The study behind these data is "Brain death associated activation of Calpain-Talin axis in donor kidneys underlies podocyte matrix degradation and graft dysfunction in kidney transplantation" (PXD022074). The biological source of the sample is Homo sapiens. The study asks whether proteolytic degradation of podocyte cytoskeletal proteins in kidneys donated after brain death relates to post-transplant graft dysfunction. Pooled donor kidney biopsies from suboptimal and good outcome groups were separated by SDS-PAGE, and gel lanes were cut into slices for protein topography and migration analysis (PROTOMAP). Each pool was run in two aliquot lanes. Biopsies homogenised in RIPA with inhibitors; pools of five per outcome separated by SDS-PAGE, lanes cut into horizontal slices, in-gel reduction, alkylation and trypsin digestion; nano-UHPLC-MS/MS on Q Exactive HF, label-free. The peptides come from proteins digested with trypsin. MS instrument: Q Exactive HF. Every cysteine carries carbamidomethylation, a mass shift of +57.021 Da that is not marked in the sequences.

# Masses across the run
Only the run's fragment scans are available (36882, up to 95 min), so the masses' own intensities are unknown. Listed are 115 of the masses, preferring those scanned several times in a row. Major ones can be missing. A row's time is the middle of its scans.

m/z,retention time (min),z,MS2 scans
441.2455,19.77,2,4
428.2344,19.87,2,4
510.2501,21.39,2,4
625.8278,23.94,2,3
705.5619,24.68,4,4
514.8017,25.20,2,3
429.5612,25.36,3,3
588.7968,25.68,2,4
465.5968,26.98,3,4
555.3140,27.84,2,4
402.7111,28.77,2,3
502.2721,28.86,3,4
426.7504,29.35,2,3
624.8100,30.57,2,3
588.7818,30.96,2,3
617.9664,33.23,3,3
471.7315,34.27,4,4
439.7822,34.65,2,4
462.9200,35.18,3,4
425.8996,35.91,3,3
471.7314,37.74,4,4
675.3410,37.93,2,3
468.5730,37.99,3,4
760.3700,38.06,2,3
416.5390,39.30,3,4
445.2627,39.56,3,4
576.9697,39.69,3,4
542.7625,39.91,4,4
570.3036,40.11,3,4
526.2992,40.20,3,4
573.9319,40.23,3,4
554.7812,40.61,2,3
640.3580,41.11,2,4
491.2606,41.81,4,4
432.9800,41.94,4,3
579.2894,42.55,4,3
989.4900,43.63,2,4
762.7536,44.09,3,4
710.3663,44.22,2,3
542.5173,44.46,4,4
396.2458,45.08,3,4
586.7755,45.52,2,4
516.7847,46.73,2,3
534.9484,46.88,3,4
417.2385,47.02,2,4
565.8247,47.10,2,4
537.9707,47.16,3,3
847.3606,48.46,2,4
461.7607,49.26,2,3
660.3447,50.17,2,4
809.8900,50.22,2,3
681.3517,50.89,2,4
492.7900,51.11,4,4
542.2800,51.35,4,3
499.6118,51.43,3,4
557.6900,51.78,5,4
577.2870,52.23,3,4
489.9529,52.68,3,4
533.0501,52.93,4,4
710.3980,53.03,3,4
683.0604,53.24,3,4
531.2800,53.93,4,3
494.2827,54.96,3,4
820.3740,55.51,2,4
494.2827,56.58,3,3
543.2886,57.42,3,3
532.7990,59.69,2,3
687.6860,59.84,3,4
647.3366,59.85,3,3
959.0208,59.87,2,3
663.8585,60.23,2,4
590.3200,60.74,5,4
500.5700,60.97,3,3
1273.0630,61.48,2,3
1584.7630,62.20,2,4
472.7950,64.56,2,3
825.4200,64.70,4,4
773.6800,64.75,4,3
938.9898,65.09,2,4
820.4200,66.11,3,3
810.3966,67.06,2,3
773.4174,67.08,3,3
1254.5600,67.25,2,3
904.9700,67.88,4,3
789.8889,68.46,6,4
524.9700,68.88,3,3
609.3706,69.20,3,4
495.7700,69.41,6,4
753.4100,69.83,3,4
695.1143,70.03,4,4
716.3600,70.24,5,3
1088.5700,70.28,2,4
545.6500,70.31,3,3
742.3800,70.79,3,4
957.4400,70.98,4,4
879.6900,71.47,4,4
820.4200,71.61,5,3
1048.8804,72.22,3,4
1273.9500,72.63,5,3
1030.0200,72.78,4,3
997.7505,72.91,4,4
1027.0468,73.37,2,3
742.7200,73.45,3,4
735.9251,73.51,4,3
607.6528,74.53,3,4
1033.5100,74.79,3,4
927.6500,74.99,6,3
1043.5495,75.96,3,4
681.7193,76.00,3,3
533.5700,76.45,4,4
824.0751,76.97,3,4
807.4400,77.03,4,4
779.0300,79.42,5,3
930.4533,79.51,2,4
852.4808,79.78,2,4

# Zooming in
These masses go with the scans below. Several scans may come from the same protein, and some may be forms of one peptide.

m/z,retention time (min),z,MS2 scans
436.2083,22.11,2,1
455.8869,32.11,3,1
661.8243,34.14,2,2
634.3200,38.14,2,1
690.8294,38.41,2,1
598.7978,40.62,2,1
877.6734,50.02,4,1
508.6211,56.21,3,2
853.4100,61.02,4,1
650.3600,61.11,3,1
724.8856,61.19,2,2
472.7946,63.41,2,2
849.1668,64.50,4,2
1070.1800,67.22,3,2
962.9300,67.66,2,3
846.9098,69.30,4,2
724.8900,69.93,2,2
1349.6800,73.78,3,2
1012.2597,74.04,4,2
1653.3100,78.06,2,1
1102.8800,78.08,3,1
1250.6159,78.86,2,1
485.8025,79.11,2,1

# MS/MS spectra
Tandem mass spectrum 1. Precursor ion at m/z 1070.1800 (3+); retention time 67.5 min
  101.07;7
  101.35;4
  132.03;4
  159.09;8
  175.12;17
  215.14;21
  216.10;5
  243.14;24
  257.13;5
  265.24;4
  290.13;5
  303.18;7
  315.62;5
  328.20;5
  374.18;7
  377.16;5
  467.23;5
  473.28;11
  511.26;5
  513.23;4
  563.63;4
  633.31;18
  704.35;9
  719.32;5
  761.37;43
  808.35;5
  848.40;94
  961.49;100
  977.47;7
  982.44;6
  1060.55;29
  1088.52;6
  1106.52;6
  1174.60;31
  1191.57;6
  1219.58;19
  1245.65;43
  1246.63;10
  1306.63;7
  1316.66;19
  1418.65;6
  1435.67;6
Peptide candidates: {"ELMWNFRELSENSQQAANVLSGACGLQR": 0.99}
Source protein: Acyl-coenzyme A synthetase ACSM2A, mitochondrial (ACSM2A, Q08AH3)
Assignments:
- Imm-Q, 101.07
- Imm-W, 159.09
- y1, 175.12
- a2, 215.14
- internal SQ, 216.10
- b2, 243.14
- y2, 303.18
- b3, 374.18
- y4, 473.28
- y5, 633.31
- y6, 704.35
- y7, 761.37
- y8, 848.40
- y9, 961.49
- b7, 977.47
- b16 2+, 982.44
- y10, 1060.55
- b8-H2O, 1088.52
- b8, 1106.52
- y11, 1174.60
- b9, 1219.58
- y12, 1245.65
- b10, 1306.63
- y13, 1316.66
- b11-NH3, 1418.65
- b11, 1435.67

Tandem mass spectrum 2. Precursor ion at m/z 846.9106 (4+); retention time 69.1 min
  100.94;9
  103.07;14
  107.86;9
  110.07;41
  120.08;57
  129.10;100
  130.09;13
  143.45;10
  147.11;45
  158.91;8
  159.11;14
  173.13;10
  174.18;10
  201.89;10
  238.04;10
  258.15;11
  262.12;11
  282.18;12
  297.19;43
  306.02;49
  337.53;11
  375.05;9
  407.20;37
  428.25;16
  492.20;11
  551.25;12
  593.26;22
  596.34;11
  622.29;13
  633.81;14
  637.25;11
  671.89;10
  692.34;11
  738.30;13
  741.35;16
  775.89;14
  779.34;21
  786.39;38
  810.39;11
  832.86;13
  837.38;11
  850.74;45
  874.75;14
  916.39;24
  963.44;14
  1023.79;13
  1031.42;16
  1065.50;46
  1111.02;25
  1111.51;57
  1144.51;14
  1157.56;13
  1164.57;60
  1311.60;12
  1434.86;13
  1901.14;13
Peptide candidates: {"VSLQWGHQEVPAKFNFASDVLDHWADMEK": 0.90}
Source protein: Acyl-coenzyme A synthetase ACSM2A, mitochondrial (ACSM2A, Q08AH3) (or a close relative)
Assignments:
- Imm-H, 110.07
- Imm-F, 120.08
- y1-H2O, 129.10
- y1-NH3, 130.09
- y1, 147.11
- a2, 159.11
- y2-H2O, 258.15
- internal FN, 262.12
- b3-H2O, 282.18
- internal PAK, 297.19
- y3, 407.20
- b4, 428.25
- y5, 593.26
- y10 2+, 622.29
- y6, 779.34
- y7, 916.39
- y8, 1031.42
- b9, 1065.50
- y19 2+, 1111.02
- y19 2+ isotope, 1111.51
- y9, 1144.51
- b10, 1164.57

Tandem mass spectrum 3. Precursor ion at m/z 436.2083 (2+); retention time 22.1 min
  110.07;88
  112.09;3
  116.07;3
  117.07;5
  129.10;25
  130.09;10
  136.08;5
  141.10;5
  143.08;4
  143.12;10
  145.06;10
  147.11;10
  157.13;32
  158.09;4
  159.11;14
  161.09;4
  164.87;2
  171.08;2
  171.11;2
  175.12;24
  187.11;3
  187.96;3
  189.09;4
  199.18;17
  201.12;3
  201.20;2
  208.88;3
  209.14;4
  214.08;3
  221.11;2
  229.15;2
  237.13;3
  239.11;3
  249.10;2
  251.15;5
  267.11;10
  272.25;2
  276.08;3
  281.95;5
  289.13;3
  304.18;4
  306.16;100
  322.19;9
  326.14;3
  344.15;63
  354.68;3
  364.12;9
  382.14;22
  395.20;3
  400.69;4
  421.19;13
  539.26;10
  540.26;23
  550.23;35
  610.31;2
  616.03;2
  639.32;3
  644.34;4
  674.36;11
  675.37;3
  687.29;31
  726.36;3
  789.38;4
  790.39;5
Peptide candidates: {"ALHEDMR": 0.99}
Source protein: Smoothelin-like protein 2 (SMTNL2, Q2TAL5)
Assignments:
- Imm-H, 110.07
- Imm-R-NH3, 112.09
- a2, 157.13
- y1-NH3, 158.09
- y1, 175.12
- internal LH, 251.15
- y4-NH3 2+, 267.11
- y2-NH3, 289.13
- b3-H2O, 304.18
- y2, 306.16
- b3, 322.19
- y5 2+, 344.15
- internal HED-H2O, 364.12
- internal HED, 382.14
- y6 2+, 400.69
- y3, 421.19
- y4, 550.23
- y5, 687.29

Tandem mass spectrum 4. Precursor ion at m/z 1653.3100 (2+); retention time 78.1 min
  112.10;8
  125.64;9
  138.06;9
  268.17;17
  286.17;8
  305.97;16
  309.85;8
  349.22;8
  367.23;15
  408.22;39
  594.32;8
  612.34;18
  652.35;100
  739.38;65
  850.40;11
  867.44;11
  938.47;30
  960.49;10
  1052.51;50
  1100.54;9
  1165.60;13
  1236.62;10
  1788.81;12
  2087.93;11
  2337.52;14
Peptide candidates: {"ALTVSSAMQAGTVWINCYNALNAQSPFGGFK isolated at M+2": 0.40, "ALTVSSAMQAGTVWINCYN[+0.9840]ALNAQSPFGGFK isolated at M+1": 0.25, "ALTVSSAMQAGTVWIN[+0.9840]CYNALNAQSPFGGFK isolated at M+1": 0.25}
A deamidated peptide is hard to tell from a heavier isotope of the unmodified one.
Source protein: Retinal dehydrogenase 2 (ALDH1A2, O94788)
Assignments, assuming the first:
- b3-H2O, 268.17
- b3, 286.17
- b4-H2O, 367.23
- y4, 408.22
- b7-H2O, 612.34
- y6, 652.35
- y7, 739.38
- y8-NH3, 850.40
- y8, 867.44
- y9, 938.47
- b10, 960.49
- y10, 1052.51
- b12-H2O, 1100.54
- y11, 1165.60
- y12, 1236.62

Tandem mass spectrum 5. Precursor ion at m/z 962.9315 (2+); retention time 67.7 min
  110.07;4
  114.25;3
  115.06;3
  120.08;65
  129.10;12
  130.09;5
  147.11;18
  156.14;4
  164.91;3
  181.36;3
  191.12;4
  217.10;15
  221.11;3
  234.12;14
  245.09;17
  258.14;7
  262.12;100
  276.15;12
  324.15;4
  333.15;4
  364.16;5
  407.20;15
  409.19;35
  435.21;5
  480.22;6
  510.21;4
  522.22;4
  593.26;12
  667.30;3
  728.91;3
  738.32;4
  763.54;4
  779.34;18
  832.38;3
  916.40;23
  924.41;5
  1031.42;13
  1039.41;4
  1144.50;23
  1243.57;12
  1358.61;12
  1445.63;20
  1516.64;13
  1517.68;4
Compared with scan 2, this peptide measures about 1459.76 Da lighter. Recurring here: that scan's y1, y3, y5, y6, y7, y8 and y9.
Peptide candidates: {"FNFASDVLDHWADMEK": 0.99}
Source protein: Acyl-coenzyme A synthetase ACSM2A, mitochondrial (ACSM2A, Q08AH3) (or a close relative)
Assignments:
- Imm-H, 110.07
- Imm-F, 120.08
- y1-H2O, 129.10
- y1-NH3, 130.09
- y1, 147.11
- a2, 234.12
- b2-NH3, 245.09
- y2-H2O, 258.14
- b2, 262.12
- y2, 276.15
- internal HW, 324.15
- internal NFA, 333.15
- y3, 407.20
- b3, 409.19
- b4, 480.22
- internal DHWA, 510.21
- y4, 522.22
- y5, 593.26
- y6, 779.34
- y14 2+, 832.38
- y7, 916.40
- y8, 1031.42
- y9, 1144.50
- y10, 1243.57
- y11, 1358.61
- y12, 1445.63

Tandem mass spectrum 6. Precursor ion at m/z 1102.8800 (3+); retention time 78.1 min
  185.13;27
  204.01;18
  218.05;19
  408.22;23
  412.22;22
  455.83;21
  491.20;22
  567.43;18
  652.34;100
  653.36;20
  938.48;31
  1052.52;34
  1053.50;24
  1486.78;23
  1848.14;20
Peptide candidates: {"ALTVSSAMQAGTVWINCYNALNAQSPFGGFK isolated at M+3": 0.50}
Source protein: Retinal dehydrogenase 2 (ALDH1A2, O94788), if the peptide is right
Assignments:
- b2, 185.13
- y4, 408.22
- y6, 652.34
- y9, 938.48
- y10, 1052.52

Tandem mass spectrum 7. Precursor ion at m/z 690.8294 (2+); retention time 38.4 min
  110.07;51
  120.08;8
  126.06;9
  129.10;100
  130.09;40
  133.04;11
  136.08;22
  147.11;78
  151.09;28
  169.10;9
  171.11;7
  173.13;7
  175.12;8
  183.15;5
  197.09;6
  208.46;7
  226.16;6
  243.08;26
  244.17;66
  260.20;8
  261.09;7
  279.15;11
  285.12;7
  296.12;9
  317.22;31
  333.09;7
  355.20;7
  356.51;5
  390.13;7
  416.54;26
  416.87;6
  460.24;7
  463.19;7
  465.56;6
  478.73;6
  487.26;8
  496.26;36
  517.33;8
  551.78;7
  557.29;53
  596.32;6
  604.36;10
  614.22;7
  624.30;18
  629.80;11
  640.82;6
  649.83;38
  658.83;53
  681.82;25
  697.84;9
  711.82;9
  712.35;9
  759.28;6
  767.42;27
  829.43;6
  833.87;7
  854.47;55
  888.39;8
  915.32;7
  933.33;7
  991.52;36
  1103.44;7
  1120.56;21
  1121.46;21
Peptide candidates: {"[+42.0106]-M[+15.9949]AEHSYSSLGLK": 0.75}
Source protein: Acyl-coenzyme A synthetase ACSM2A, mitochondrial (ACSM2A, Q08AH3) (or a close relative), if the peptide is right
Assignments:
- Imm-H, 110.07
- y1-H2O, 129.10
- y1-NH3, 130.09
- Imm-Y, 136.08
- y1, 147.11
- internal LG, 171.11
- b2-CH4SO, 197.09
- b2-H2O, 243.08
- y2, 260.20
- b2, 261.09
- y3, 317.22
- b3, 390.13
- b4-CH4SO, 463.19
- y9-H2O 2+, 487.26
- y9 2+, 496.26
- y5, 517.33
- y10-H2O 2+, 551.78
- y6, 604.36
- b5, 614.22
- precursor-CH4SO 2+, 658.83
- precursor-H2O 2+, 681.82
- b6-H2O, 759.28
- y7, 767.42
- y8, 854.47
- b8-H2O, 933.33
- y9, 991.52
- b10-H2O, 1103.44
- y10, 1120.56
- b10, 1121.46

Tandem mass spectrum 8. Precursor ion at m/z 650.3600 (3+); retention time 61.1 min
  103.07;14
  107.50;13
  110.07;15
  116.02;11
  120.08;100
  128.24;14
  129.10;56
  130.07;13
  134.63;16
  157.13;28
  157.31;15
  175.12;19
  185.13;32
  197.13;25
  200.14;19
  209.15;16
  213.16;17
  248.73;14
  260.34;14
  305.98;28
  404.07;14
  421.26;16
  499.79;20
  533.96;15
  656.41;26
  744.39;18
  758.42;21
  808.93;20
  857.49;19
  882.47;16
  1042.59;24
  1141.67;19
Peptide candidates: {"IAFTGSTEVGKLIQEAAGR isolated at M+1": 0.90}
Source protein: Retinal dehydrogenase 2 (ALDH1A2, O94788)
Assignments:
- Imm-F, 120.08
- a2, 157.13
- y1, 175.12
- b2, 185.13
- y7, 744.39
- y15 2+, 758.42
- y16 2+, 808.93
- y8, 857.49
- y17 2+, 882.47
- y10, 1042.59
- y11, 1141.67

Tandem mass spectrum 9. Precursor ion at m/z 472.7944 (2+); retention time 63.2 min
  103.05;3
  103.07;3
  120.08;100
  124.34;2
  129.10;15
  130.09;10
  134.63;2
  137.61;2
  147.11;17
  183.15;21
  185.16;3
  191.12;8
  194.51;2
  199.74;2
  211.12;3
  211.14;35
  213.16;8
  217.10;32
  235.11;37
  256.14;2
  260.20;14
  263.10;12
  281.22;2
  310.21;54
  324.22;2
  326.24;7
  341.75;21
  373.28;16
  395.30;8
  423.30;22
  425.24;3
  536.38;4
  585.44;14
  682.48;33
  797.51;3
Peptide candidates: {"FDPLVILK": 0.99}
Source protein: Acyl-coenzyme A synthetase ACSM2A, mitochondrial (ACSM2A, Q08AH3) (or a close relative)
Assignments:
- Imm-F, 120.08
- y1-H2O, 129.10
- y1-NH3, 130.09
- y1, 147.11
- internal PL-CO, 183.15
- internal LV-CO, 185.16
- internal PL, 211.14
- internal LV, 213.16
- a2, 235.11
- y2, 260.20
- b2, 263.10
- internal PLV, 310.21
- internal LVI, 326.24
- y6 2+, 341.75
- y3, 373.28
- internal PLVI, 423.30
- internal DPLV, 425.24
- y5, 585.44
- y6, 682.48
- y7, 797.51

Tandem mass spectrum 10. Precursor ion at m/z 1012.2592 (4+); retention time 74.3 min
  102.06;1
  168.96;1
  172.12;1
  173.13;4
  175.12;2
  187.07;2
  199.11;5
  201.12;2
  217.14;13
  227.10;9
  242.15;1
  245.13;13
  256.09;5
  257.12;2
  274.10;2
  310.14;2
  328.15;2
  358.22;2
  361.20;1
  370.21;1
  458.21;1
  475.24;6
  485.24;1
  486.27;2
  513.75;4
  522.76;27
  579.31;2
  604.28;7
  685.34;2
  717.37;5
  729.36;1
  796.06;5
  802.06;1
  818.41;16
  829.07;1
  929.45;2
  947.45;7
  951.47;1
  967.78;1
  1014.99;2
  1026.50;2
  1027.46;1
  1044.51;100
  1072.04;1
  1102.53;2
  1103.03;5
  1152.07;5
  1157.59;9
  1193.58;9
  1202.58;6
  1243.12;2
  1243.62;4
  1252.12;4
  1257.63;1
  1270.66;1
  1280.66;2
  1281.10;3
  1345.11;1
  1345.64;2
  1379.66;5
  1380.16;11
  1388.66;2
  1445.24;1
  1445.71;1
Peptide candidates: {"MLLQQDLSSYKFPHLQNCVTVGESLLPETLENWR": 0.99}
Source protein: Acyl-coenzyme A synthetase ACSM2A, mitochondrial (ACSM2A, Q08AH3)
Assignments:
- Imm-E, 102.06
- internal LS-CO, 173.13
- y1, 175.12
- internal GE, 187.07
- internal PE-CO, 199.11
- internal LS, 201.12
- a2, 217.14
- internal PE, 227.10
- internal LQ, 242.15
- b2, 245.13
- internal GES-H2O, 256.09
- internal QQ, 257.12
- internal GES, 274.10
- internal PET-H2O, 310.14
- internal PET, 328.15
- b3, 358.22
- y2, 361.20
- internal LQQ, 370.21
- y3-NH3, 458.21
- y3, 475.24
- internal LQQD, 485.24
- b4, 486.27
- y8-H2O 2+, 513.75
- y8 2+, 522.76
- y9 2+, 579.31
- y4, 604.28
- y5, 717.37
- b6, 729.36
- b20 3+, 802.06
- y6, 818.41
- y7-H2O, 929.45
- y7, 947.45
- y8-H2O, 1026.50
- y8, 1044.51
- b18 2+, 1102.53
- b19 2+, 1152.07
- y9, 1157.59
- b20-H2O 2+, 1193.58
- b20 2+, 1202.58
- b21-H2O 2+, 1243.12
- b21-NH3 2+, 1243.62
- b21 2+, 1252.12
- y10, 1270.66
- b24-H2O 2+, 1379.66
- b24-NH3 2+, 1380.16
- b24 2+, 1388.66
- b25 2+, 1445.24

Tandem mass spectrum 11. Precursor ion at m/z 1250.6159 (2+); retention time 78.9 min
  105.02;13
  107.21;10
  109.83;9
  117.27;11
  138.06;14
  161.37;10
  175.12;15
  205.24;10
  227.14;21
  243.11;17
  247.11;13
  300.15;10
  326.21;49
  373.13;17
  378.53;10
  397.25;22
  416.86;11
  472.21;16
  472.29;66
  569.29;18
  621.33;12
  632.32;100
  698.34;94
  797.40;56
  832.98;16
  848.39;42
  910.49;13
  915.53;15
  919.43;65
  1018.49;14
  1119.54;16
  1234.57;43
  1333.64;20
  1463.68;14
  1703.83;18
Peptide candidates: {"[+42.0106]-AIVAGDEVIQEVDTVASECPSLR": 0.90}
Source protein: Acyl-coenzyme A synthetase ACSM2A, mitochondrial (ACSM2A, Q08AH3) (or a close relative)
Assignments:
- y1, 175.12
- b2, 227.14
- b3, 326.21
- internal AGDE, 373.13
- b4, 397.25
- y4, 472.29
- b6, 569.29
- y5, 632.32
- b7, 698.34
- b8, 797.40
- y7, 848.39
- b9, 910.49
- y8, 919.43
- y9, 1018.49
- y10, 1119.54
- y11, 1234.57
- y12, 1333.64
- y15, 1703.83

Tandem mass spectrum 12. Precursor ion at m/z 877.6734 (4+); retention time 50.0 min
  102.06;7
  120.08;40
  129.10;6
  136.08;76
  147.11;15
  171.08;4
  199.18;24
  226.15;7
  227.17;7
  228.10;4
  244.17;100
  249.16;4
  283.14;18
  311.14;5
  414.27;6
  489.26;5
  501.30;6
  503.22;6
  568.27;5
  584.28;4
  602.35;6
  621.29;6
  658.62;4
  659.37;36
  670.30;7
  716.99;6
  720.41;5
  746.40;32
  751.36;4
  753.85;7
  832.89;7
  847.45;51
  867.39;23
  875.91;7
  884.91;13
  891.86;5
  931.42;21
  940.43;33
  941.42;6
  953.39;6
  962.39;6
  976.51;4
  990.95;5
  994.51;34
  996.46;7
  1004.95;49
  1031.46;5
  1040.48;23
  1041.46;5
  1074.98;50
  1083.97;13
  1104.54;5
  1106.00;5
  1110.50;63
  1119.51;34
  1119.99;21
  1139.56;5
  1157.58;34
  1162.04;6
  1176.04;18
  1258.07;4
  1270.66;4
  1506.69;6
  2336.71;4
Peptide candidates: {"LLNEASTTHHCVE[+14.0157]TGSQEASAIYFTSGTSGLPK": 0.70, "LLNE[+14.0157]ASTTHHCVETGSQEASAIYFTSGTSGLPK": 0.15}
Localization is not certain.
Source protein: Acyl-coenzyme A synthetase ACSM2A, mitochondrial (ACSM2A, Q08AH3) (or a close relative)
Assignments, assuming the first:
- Imm-E, 102.06
- Imm-F, 120.08
- y1-H2O, 129.10
- Imm-Y, 136.08
- y1, 147.11
- a2, 199.18
- y2-H2O, 226.15
- b2, 227.17
- y2, 244.17
- internal YF-CO, 283.14
- internal YF, 311.14
- y4, 414.27
- y10-NH3 2+, 489.26
- y5, 501.30
- y6, 602.35
- y7, 659.37
- b18 3+, 670.30
- y8, 746.40
- b13 2+, 753.85
- b15 2+, 832.89
- y9, 847.45
- b16-H2O 2+, 867.39
- b17-H2O 2+, 931.42
- b17 2+, 940.43
- y10-H2O, 976.51
- y10, 994.51
- b18 2+, 1004.95
- b19-H2O 2+, 1031.46
- b19 2+, 1040.48
- b20-H2O 2+, 1074.98
- b20 2+, 1083.97
- b10, 1104.54
- b21-H2O 2+, 1110.50
- b21 2+, 1119.51
- y11-H2O, 1139.56
- y11, 1157.58
- b22 2+, 1176.04
- y12, 1270.66
- b13, 1506.69

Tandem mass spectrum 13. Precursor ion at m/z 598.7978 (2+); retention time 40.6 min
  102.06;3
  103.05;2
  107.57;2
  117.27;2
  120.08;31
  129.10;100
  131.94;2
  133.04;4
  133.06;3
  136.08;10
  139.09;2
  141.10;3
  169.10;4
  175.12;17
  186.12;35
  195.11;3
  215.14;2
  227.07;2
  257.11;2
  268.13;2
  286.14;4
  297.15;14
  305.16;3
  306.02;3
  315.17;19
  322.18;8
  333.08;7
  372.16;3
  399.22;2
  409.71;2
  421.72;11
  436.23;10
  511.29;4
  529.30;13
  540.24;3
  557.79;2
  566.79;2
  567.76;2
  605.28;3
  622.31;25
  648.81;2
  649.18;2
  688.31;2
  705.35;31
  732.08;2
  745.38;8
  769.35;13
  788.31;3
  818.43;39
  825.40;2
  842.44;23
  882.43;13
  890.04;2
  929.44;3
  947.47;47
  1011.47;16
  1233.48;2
Peptide candidates: {"GKELM[+15.9949]WNFR": 0.99}
Source protein: Acyl-coenzyme A synthetase ACSM2A, mitochondrial (ACSM2A, Q08AH3) (or a close relative)
Assignments:
- Imm-E, 102.06
- Imm-F, 120.08
- b2-NH3, 169.10
- y1, 175.12
- b2, 186.12
- b3-H2O, 297.15
- y2-NH3, 305.16
- b3, 315.17
- y2, 322.18
- y3, 436.23
- b5-CH4SO, 511.29
- precursor-CH4SO 2+, 566.79
- y4-NH3, 605.28
- y4, 622.31
- y5-CH4SO, 705.35
- y5, 769.35
- y6-CH4SO, 818.43
- y6, 882.43
- y7-CH4SO, 947.47
- y7, 1011.47

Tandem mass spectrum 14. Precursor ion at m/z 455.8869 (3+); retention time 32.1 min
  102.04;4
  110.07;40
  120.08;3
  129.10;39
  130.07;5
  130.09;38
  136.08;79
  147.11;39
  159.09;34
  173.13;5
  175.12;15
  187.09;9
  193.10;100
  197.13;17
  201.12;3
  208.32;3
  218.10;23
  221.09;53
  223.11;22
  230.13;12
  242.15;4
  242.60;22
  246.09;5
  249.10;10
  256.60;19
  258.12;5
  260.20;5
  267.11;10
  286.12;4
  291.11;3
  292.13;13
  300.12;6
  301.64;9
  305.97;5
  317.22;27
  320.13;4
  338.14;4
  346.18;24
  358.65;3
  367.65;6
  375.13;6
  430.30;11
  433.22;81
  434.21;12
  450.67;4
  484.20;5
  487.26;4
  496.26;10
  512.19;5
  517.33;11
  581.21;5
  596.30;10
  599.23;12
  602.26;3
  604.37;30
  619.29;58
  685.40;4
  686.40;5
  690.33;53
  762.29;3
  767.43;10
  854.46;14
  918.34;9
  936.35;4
Peptide candidates: {"[+43.0058]-MAEHSYSSLGLK": 0.85}
Source protein: Acyl-coenzyme A synthetase ACSM2A, mitochondrial (ACSM2A, Q08AH3) (or a close relative)
Assignments:
- Imm-H, 110.07
- y1-H2O, 129.10
- y1-NH3, 130.09
- Imm-Y, 136.08
- y1, 147.11
- a2, 218.10
- b2, 246.09
- b4 2+, 256.60
- y2, 260.20
- b5-H2O 2+, 291.11
- b5 2+, 300.12
- y3, 317.22
- internal AEH-H2O, 320.13
- internal AEH, 338.14
- b3, 375.13
- y4, 430.30
- a4, 484.20
- y9-H2O 2+, 487.26
- y9 2+, 496.26
- b4, 512.19
- y5, 517.33
- b5-H2O, 581.21
- y11 2+, 596.30
- b5, 599.23
- y6, 604.37
- b6, 762.29
- y7, 767.43
- y8, 854.46
- b8-H2O, 918.34
- b8, 936.35

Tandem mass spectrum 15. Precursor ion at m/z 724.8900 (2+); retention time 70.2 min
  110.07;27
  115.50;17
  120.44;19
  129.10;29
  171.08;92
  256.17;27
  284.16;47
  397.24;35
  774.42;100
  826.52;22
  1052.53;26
Peptide candidates: {"[+42.0106]-AGLIFMPGTIQMK": 0.40}
Source protein: Acyl-coenzyme A synthetase ACSM2A, mitochondrial (ACSM2A, Q08AH3) (or a close relative), if the peptide is right
Assignments:
- y1-H2O, 129.10
- b2, 171.08
- a3, 256.17
- b3, 284.16
- b4, 397.24
- y7, 774.42
- y9, 1052.53

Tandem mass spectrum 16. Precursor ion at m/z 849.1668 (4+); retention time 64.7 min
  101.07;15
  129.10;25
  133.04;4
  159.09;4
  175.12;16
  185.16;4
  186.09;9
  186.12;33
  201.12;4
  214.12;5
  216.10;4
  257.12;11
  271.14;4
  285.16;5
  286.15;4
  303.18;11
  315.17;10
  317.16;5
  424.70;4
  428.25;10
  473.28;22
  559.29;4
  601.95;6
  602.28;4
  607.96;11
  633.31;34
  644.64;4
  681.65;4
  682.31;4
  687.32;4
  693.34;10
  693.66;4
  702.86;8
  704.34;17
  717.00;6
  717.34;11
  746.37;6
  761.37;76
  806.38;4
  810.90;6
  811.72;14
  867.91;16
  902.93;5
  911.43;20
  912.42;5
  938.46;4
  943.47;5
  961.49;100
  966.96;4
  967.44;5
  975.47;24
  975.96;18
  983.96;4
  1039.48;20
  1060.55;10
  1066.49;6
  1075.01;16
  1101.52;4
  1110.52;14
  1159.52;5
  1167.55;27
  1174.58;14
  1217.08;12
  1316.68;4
Compared with scan 1, the neutral mass is about 185.12 Da heavier. The peaks in common include scan 1's y4, y5, y6, y7, y9, y10, y11 and y13. Shifted by that mass, divided by the ion's charge: scan 1's b2 to 428.25 (b4 here), b3 to 559.29 (b5 here), b16 2+ to 1075.01 (b18 2+ here).
Peptide candidates: {"GKELMWNFRELSENSQQAANVLSGACGLQR": 0.99}
Source protein: Acyl-coenzyme A synthetase ACSM2A, mitochondrial (ACSM2A, Q08AH3)
Assignments:
- Imm-Q, 101.07
- Imm-C(cam), 133.04
- Imm-W, 159.09
- y1, 175.12
- internal AN, 186.09
- b2, 186.12
- internal LS, 201.12
- internal NV, 214.12
- internal SQ, 216.10
- internal QQ, 257.12
- b5-H2O 2+, 271.14
- internal ANV, 285.16
- y2-NH3, 286.15
- y2, 303.18
- b3, 315.17
- y5 2+, 317.16
- y8 2+, 424.70
- b4, 428.25
- y4, 473.28
- b5, 559.29
- b15 3+, 607.96
- y5, 633.31
- y6-NH3, 687.32
- b17 3+, 693.34
- b11 2+, 702.86
- y6, 704.34
- b18 3+, 717.00
- b18 3+ isotope, 717.34
- b12 2+, 746.37
- y7, 761.37
- b13 2+, 810.90
- b21 3+, 811.72
- b14 2+, 867.91
- b15-NH3 2+, 902.93
- b15 2+, 911.43
- y9-H2O, 943.47
- y9, 961.49
- b16-NH3 2+, 966.96
- b16 2+, 975.47
- b17 2+, 1039.48
- y10, 1060.55
- b18-NH3 2+, 1066.49
- b18 2+, 1075.01
- b19-H2O 2+, 1101.52
- b19 2+, 1110.52
- b20 2+, 1167.55
- y11, 1174.58
- b21 2+, 1217.08
- y13, 1316.68

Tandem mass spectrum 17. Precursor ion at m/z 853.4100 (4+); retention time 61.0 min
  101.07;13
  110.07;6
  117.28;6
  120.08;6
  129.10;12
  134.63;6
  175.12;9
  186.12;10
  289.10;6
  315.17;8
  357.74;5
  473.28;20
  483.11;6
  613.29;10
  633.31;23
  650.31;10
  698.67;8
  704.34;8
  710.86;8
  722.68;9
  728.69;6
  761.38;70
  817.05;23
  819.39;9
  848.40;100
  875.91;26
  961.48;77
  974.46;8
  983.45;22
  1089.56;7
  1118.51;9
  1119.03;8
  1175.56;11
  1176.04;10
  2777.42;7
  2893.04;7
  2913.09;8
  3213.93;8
Peptide candidates: {"GKELM[+15.9949]WNFRELSENSQQ[+0.9840]AANVLSGACGLQR": 0.20, "GKELM[+15.9949]WNFRELSENSQQAAN[+0.9840]VLSGACGLQR": 0.15}
Localization is not certain.
Source protein: Acyl-coenzyme A synthetase ACSM2A, mitochondrial (ACSM2A, Q08AH3), if the peptide is right
Assignments, assuming the first:
- Imm-Q, 101.07
- Imm-F, 120.08
- y1, 175.12
- b2, 186.12
- internal GAC, 289.10
- b3, 315.17
- y4, 473.28
- b15 3+, 613.29
- y5, 633.31
- y6, 704.34
- b11 2+, 710.86
- b18 3+, 722.68
- b6, 761.38
- y8, 848.40
- b14 2+, 875.91
- y9, 961.48
- b16-H2O 2+, 974.46
- b16 2+, 983.45
- b19 2+, 1119.03
- b20 2+, 1176.04

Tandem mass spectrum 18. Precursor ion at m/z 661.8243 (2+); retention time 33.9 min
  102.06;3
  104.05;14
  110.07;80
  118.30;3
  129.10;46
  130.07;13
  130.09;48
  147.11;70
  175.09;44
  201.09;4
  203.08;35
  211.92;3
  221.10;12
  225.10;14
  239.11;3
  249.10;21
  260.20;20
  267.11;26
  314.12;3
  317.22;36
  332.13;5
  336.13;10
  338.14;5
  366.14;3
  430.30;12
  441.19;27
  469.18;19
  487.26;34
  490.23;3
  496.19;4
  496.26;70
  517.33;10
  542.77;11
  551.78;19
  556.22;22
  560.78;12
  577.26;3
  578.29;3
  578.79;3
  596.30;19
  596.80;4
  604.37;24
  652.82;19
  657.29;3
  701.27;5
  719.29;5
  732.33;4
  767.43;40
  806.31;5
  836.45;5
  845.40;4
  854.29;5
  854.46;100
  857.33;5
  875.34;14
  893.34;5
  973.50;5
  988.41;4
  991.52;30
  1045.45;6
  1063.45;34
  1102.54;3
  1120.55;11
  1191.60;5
Against scan 14, the neutral mass is about 43.00 Da lighter. Recurring here: that scan's y3, y4, y5, y6, y7, y8, y9 2+ and y11 2+. Moved by the same mass: that scan's b2 to 203.08, b3 to 332.13, b4 to 469.18, b5 to 556.22, b6 to 719.29.
Peptide candidates: {"MAEHSYSSLGLK": 0.99}
Source protein: Acyl-coenzyme A synthetase ACSM2A, mitochondrial (ACSM2A, Q08AH3) (or a close relative)
Assignments:
- Imm-E, 102.06
- Imm-M, 104.05
- Imm-H, 110.07
- y1-H2O, 129.10
- y1-NH3, 130.09
- y1, 147.11
- a2, 175.09
- internal AE, 201.09
- b2, 203.08
- internal HS, 225.10
- internal EH-CO, 239.11
- internal EH-H2O, 249.10
- y2, 260.20
- internal EH, 267.11
- b3-H2O, 314.12
- y3, 317.22
- b3, 332.13
- internal AEH, 338.14
- y4, 430.30
- a4, 441.19
- b4, 469.18
- y9-H2O 2+, 487.26
- y9 2+, 496.26
- y5, 517.33
- y10-H2O 2+, 551.78
- b5, 556.22
- y10 2+, 560.78
- y11 2+, 596.30
- y6, 604.37
- precursor-H2O 2+, 652.82
- b6-H2O, 701.27
- b6, 719.29
- y7, 767.43
- b7, 806.31
- y8-H2O, 836.45
- y8, 854.46
- b8-H2O, 875.34
- b8, 893.34
- y9-H2O, 973.50
- b9-H2O, 988.41
- y9, 991.52
- b10-H2O, 1045.45
- b10, 1063.45
- y10, 1120.55
- y11, 1191.60

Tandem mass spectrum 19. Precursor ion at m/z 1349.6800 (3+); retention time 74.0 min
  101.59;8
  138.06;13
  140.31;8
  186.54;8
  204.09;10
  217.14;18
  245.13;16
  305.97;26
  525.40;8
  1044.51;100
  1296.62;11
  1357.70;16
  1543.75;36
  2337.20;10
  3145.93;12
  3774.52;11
Peptide candidates: {"MLLQQDLSSYKFPHLQNCVTVGESLLPETLENWR isolated at M+1": 0.50, "MLLQQDLSSYKFPHLQN[+0.9840]CVTVGESLLPETLENWR": 0.05}
A deamidated peptide is hard to tell from a heavier isotope of the unmodified one.
Source protein: Acyl-coenzyme A synthetase ACSM2A, mitochondrial (ACSM2A, Q08AH3), if the peptide is right
Assignments, assuming the first:
- a2, 217.14
- b2, 245.13
- y8, 1044.51
- y11, 1357.70
- y13, 1543.75

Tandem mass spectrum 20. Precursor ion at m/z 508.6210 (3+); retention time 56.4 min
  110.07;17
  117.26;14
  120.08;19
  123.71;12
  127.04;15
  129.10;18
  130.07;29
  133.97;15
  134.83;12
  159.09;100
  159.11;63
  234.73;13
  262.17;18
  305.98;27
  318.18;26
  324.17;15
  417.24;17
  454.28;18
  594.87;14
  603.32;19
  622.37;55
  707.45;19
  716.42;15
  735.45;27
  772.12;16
Peptide candidates: {"RLPSPALWWVNGK": 0.99}
Source protein: Acyl-coenzyme A synthetase ACSM2A, mitochondrial (ACSM2A, Q08AH3) (or a close relative)
Assignments:
- y1-H2O, 129.10
- Imm-W, 159.09
- y3, 318.18
- y4, 417.24
- b4, 454.28
- y5, 603.32
- b6, 622.37
- a7, 707.45
- b7, 735.45

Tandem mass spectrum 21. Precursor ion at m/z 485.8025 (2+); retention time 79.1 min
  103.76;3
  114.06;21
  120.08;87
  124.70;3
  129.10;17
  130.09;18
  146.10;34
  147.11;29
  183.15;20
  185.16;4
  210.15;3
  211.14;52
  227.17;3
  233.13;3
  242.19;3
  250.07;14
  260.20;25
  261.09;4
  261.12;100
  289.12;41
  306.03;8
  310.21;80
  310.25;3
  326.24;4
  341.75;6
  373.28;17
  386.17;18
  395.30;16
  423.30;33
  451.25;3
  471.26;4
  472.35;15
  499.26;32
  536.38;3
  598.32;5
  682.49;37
Against scan 9, this peptide measures about 26.02 Da heavier. The peaks in common include scan 9's y1, y2, y3, y6 and y6 2+. Shifted by that mass: that scan's b2 to 289.12.
Peptide candidates: {"[+26.0157]-FDPLVILK": 0.90}
Source protein: Acyl-coenzyme A synthetase ACSM2A, mitochondrial (ACSM2A, Q08AH3) (or a close relative)
Assignments:
- Imm-F, 120.08
- y1-H2O, 129.10
- y1-NH3, 130.09
- a1, 146.10
- y1, 147.11
- internal PL-CO, 183.15
- internal PL, 211.14
- internal IL, 227.17
- y2-H2O, 242.19
- y2, 260.20
- a2, 261.12
- b2, 289.12
- internal PLV, 310.21
- internal LVI, 326.24
- y6 2+, 341.75
- y3, 373.28
- b3, 386.17
- internal PLVI, 423.30
- a4, 471.26
- y4, 472.35
- b4, 499.26
- internal PLVIL, 536.38
- b5, 598.32
- y6, 682.49

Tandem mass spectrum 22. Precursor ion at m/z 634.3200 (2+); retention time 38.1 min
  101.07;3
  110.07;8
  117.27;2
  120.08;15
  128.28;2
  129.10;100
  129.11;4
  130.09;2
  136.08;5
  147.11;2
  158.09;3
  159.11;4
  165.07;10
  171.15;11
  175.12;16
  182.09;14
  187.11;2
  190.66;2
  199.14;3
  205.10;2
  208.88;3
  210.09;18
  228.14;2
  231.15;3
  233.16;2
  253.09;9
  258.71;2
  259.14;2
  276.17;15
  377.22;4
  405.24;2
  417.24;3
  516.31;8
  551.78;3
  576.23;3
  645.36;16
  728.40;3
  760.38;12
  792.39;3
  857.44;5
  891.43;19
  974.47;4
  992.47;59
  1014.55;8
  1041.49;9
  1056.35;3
Peptide candidates: {"FKTMDEVIER": 0.99}
Source protein: Retinal dehydrogenase 2 (ALDH1A2, O94788)
Assignments:
- Imm-F, 120.08
- Imm-R, 129.11
- y1-NH3, 158.09
- y1, 175.12
- b2-NH3, 259.14
- b2, 276.17
- b3, 377.22
- y4, 516.31
- y9-H2O 2+, 551.78
- y5, 645.36
- y6, 760.38
- y7, 891.43
- y8-H2O, 974.47
- y8, 992.47

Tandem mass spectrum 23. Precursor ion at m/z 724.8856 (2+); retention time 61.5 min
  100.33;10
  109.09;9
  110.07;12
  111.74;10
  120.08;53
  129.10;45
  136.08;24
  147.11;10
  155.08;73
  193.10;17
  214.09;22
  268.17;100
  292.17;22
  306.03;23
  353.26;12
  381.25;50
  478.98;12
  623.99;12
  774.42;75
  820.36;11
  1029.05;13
Peptide candidates: {"[+26.0157]-AGLIFM[+15.9949]PGTIQMK": 0.40}
Source protein: Acyl-coenzyme A synthetase ACSM2A, mitochondrial (ACSM2A, Q08AH3) (or a close relative), if the peptide is right
Assignments:
- Imm-F, 120.08
- y1-H2O, 129.10
- y1, 147.11
- b2, 155.08
- b3, 268.17
- a4, 353.26
- b4, 381.25
- y7, 774.42

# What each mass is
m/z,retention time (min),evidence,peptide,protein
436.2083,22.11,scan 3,ALHEDMR,SMTNL2
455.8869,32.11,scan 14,[+43.0058]-MAEHSYSSLGLK,ACSM2A (or a close relative)
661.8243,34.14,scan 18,MAEHSYSSLGLK,ACSM2A (or a close relative)
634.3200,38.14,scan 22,FKTMDEVIER,ALDH1A2
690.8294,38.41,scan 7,[+42.0106]-M[+15.9949]AEHSYSSLGLK (uncertain),"ACSM2A (or a close relative), if the peptide is right"
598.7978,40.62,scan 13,GKELM[+15.9949]WNFR,ACSM2A (or a close relative)
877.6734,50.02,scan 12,LLNEASTTHHCVE[+14.0157]TGSQEASAIYFTSGTSGLPK (site uncertain),ACSM2A (or a close relative)
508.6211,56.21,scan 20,RLPSPALWWVNGK,ACSM2A (or a close relative)
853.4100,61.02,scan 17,GKELM[+15.9949]WNFRELSENSQQ[+0.9840]AANVLSGACGLQR (only a guess),"ACSM2A, if the peptide is right"
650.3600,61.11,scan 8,IAFTGSTEVGKLIQEAAGR isolated at M+1,ALDH1A2
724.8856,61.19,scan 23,[+26.0157]-AGLIFM[+15.9949]PGTIQMK (only a guess),"ACSM2A (or a close relative), if the peptide is right"
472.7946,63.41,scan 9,FDPLVILK,ACSM2A (or a close relative)
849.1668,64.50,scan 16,GKELMWNFRELSENSQQAANVLSGACGLQR,ACSM2A
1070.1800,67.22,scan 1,ELMWNFRELSENSQQAANVLSGACGLQR,ACSM2A
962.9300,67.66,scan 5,FNFASDVLDHWADMEK,ACSM2A (or a close relative)
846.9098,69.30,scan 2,VSLQWGHQEVPAKFNFASDVLDHWADMEK,ACSM2A (or a close relative)
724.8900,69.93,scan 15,[+42.0106]-AGLIFMPGTIQMK (only a guess),"ACSM2A (or a close relative), if the peptide is right"
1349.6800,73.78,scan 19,MLLQQDLSSYKFPHLQNCVTVGESLLPETLENWR isolated at M+1 (only a guess),"ACSM2A, if the peptide is right"
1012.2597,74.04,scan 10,MLLQQDLSSYKFPHLQNCVTVGESLLPETLENWR,ACSM2A
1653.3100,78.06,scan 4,ALTVSSAMQAGTVWINCYNALNAQSPFGGFK isolated at M+2 (uncertain),ALDH1A2
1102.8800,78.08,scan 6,ALTVSSAMQAGTVWINCYNALNAQSPFGGFK isolated at M+3 (only a guess),"ALDH1A2, if the peptide is right"
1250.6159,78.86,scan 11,[+42.0106]-AIVAGDEVIQEVDTVASECPSLR,ACSM2A (or a close relative)
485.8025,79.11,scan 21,[+26.0157]-FDPLVILK,ACSM2A (or a close relative)

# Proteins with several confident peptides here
- Scans 1, 2, 5, 9, 10, 11, 12, 13, 14, 16, 18, 20 and 21: 11 peptides of Acyl-coenzyme A synthetase ACSM2A, mitochondrial (ACSM2A, Q08AH3). These scans cover residues 31-59, 63-105, 156-178, 197-241, 291-298 and 317-350 of its 577 residues. 8 of the peptides could also come from a close relative. Scans 7, 15, 17, 19 and 23 may belong here too.
- Scans 4, 8 and 22: 3 peptides of Retinal dehydrogenase 2 (ALDH1A2, O94788). These scans cover residues 259-277, 428-437 and 457-487 of its 518 residues. Scan 6 may belong here too.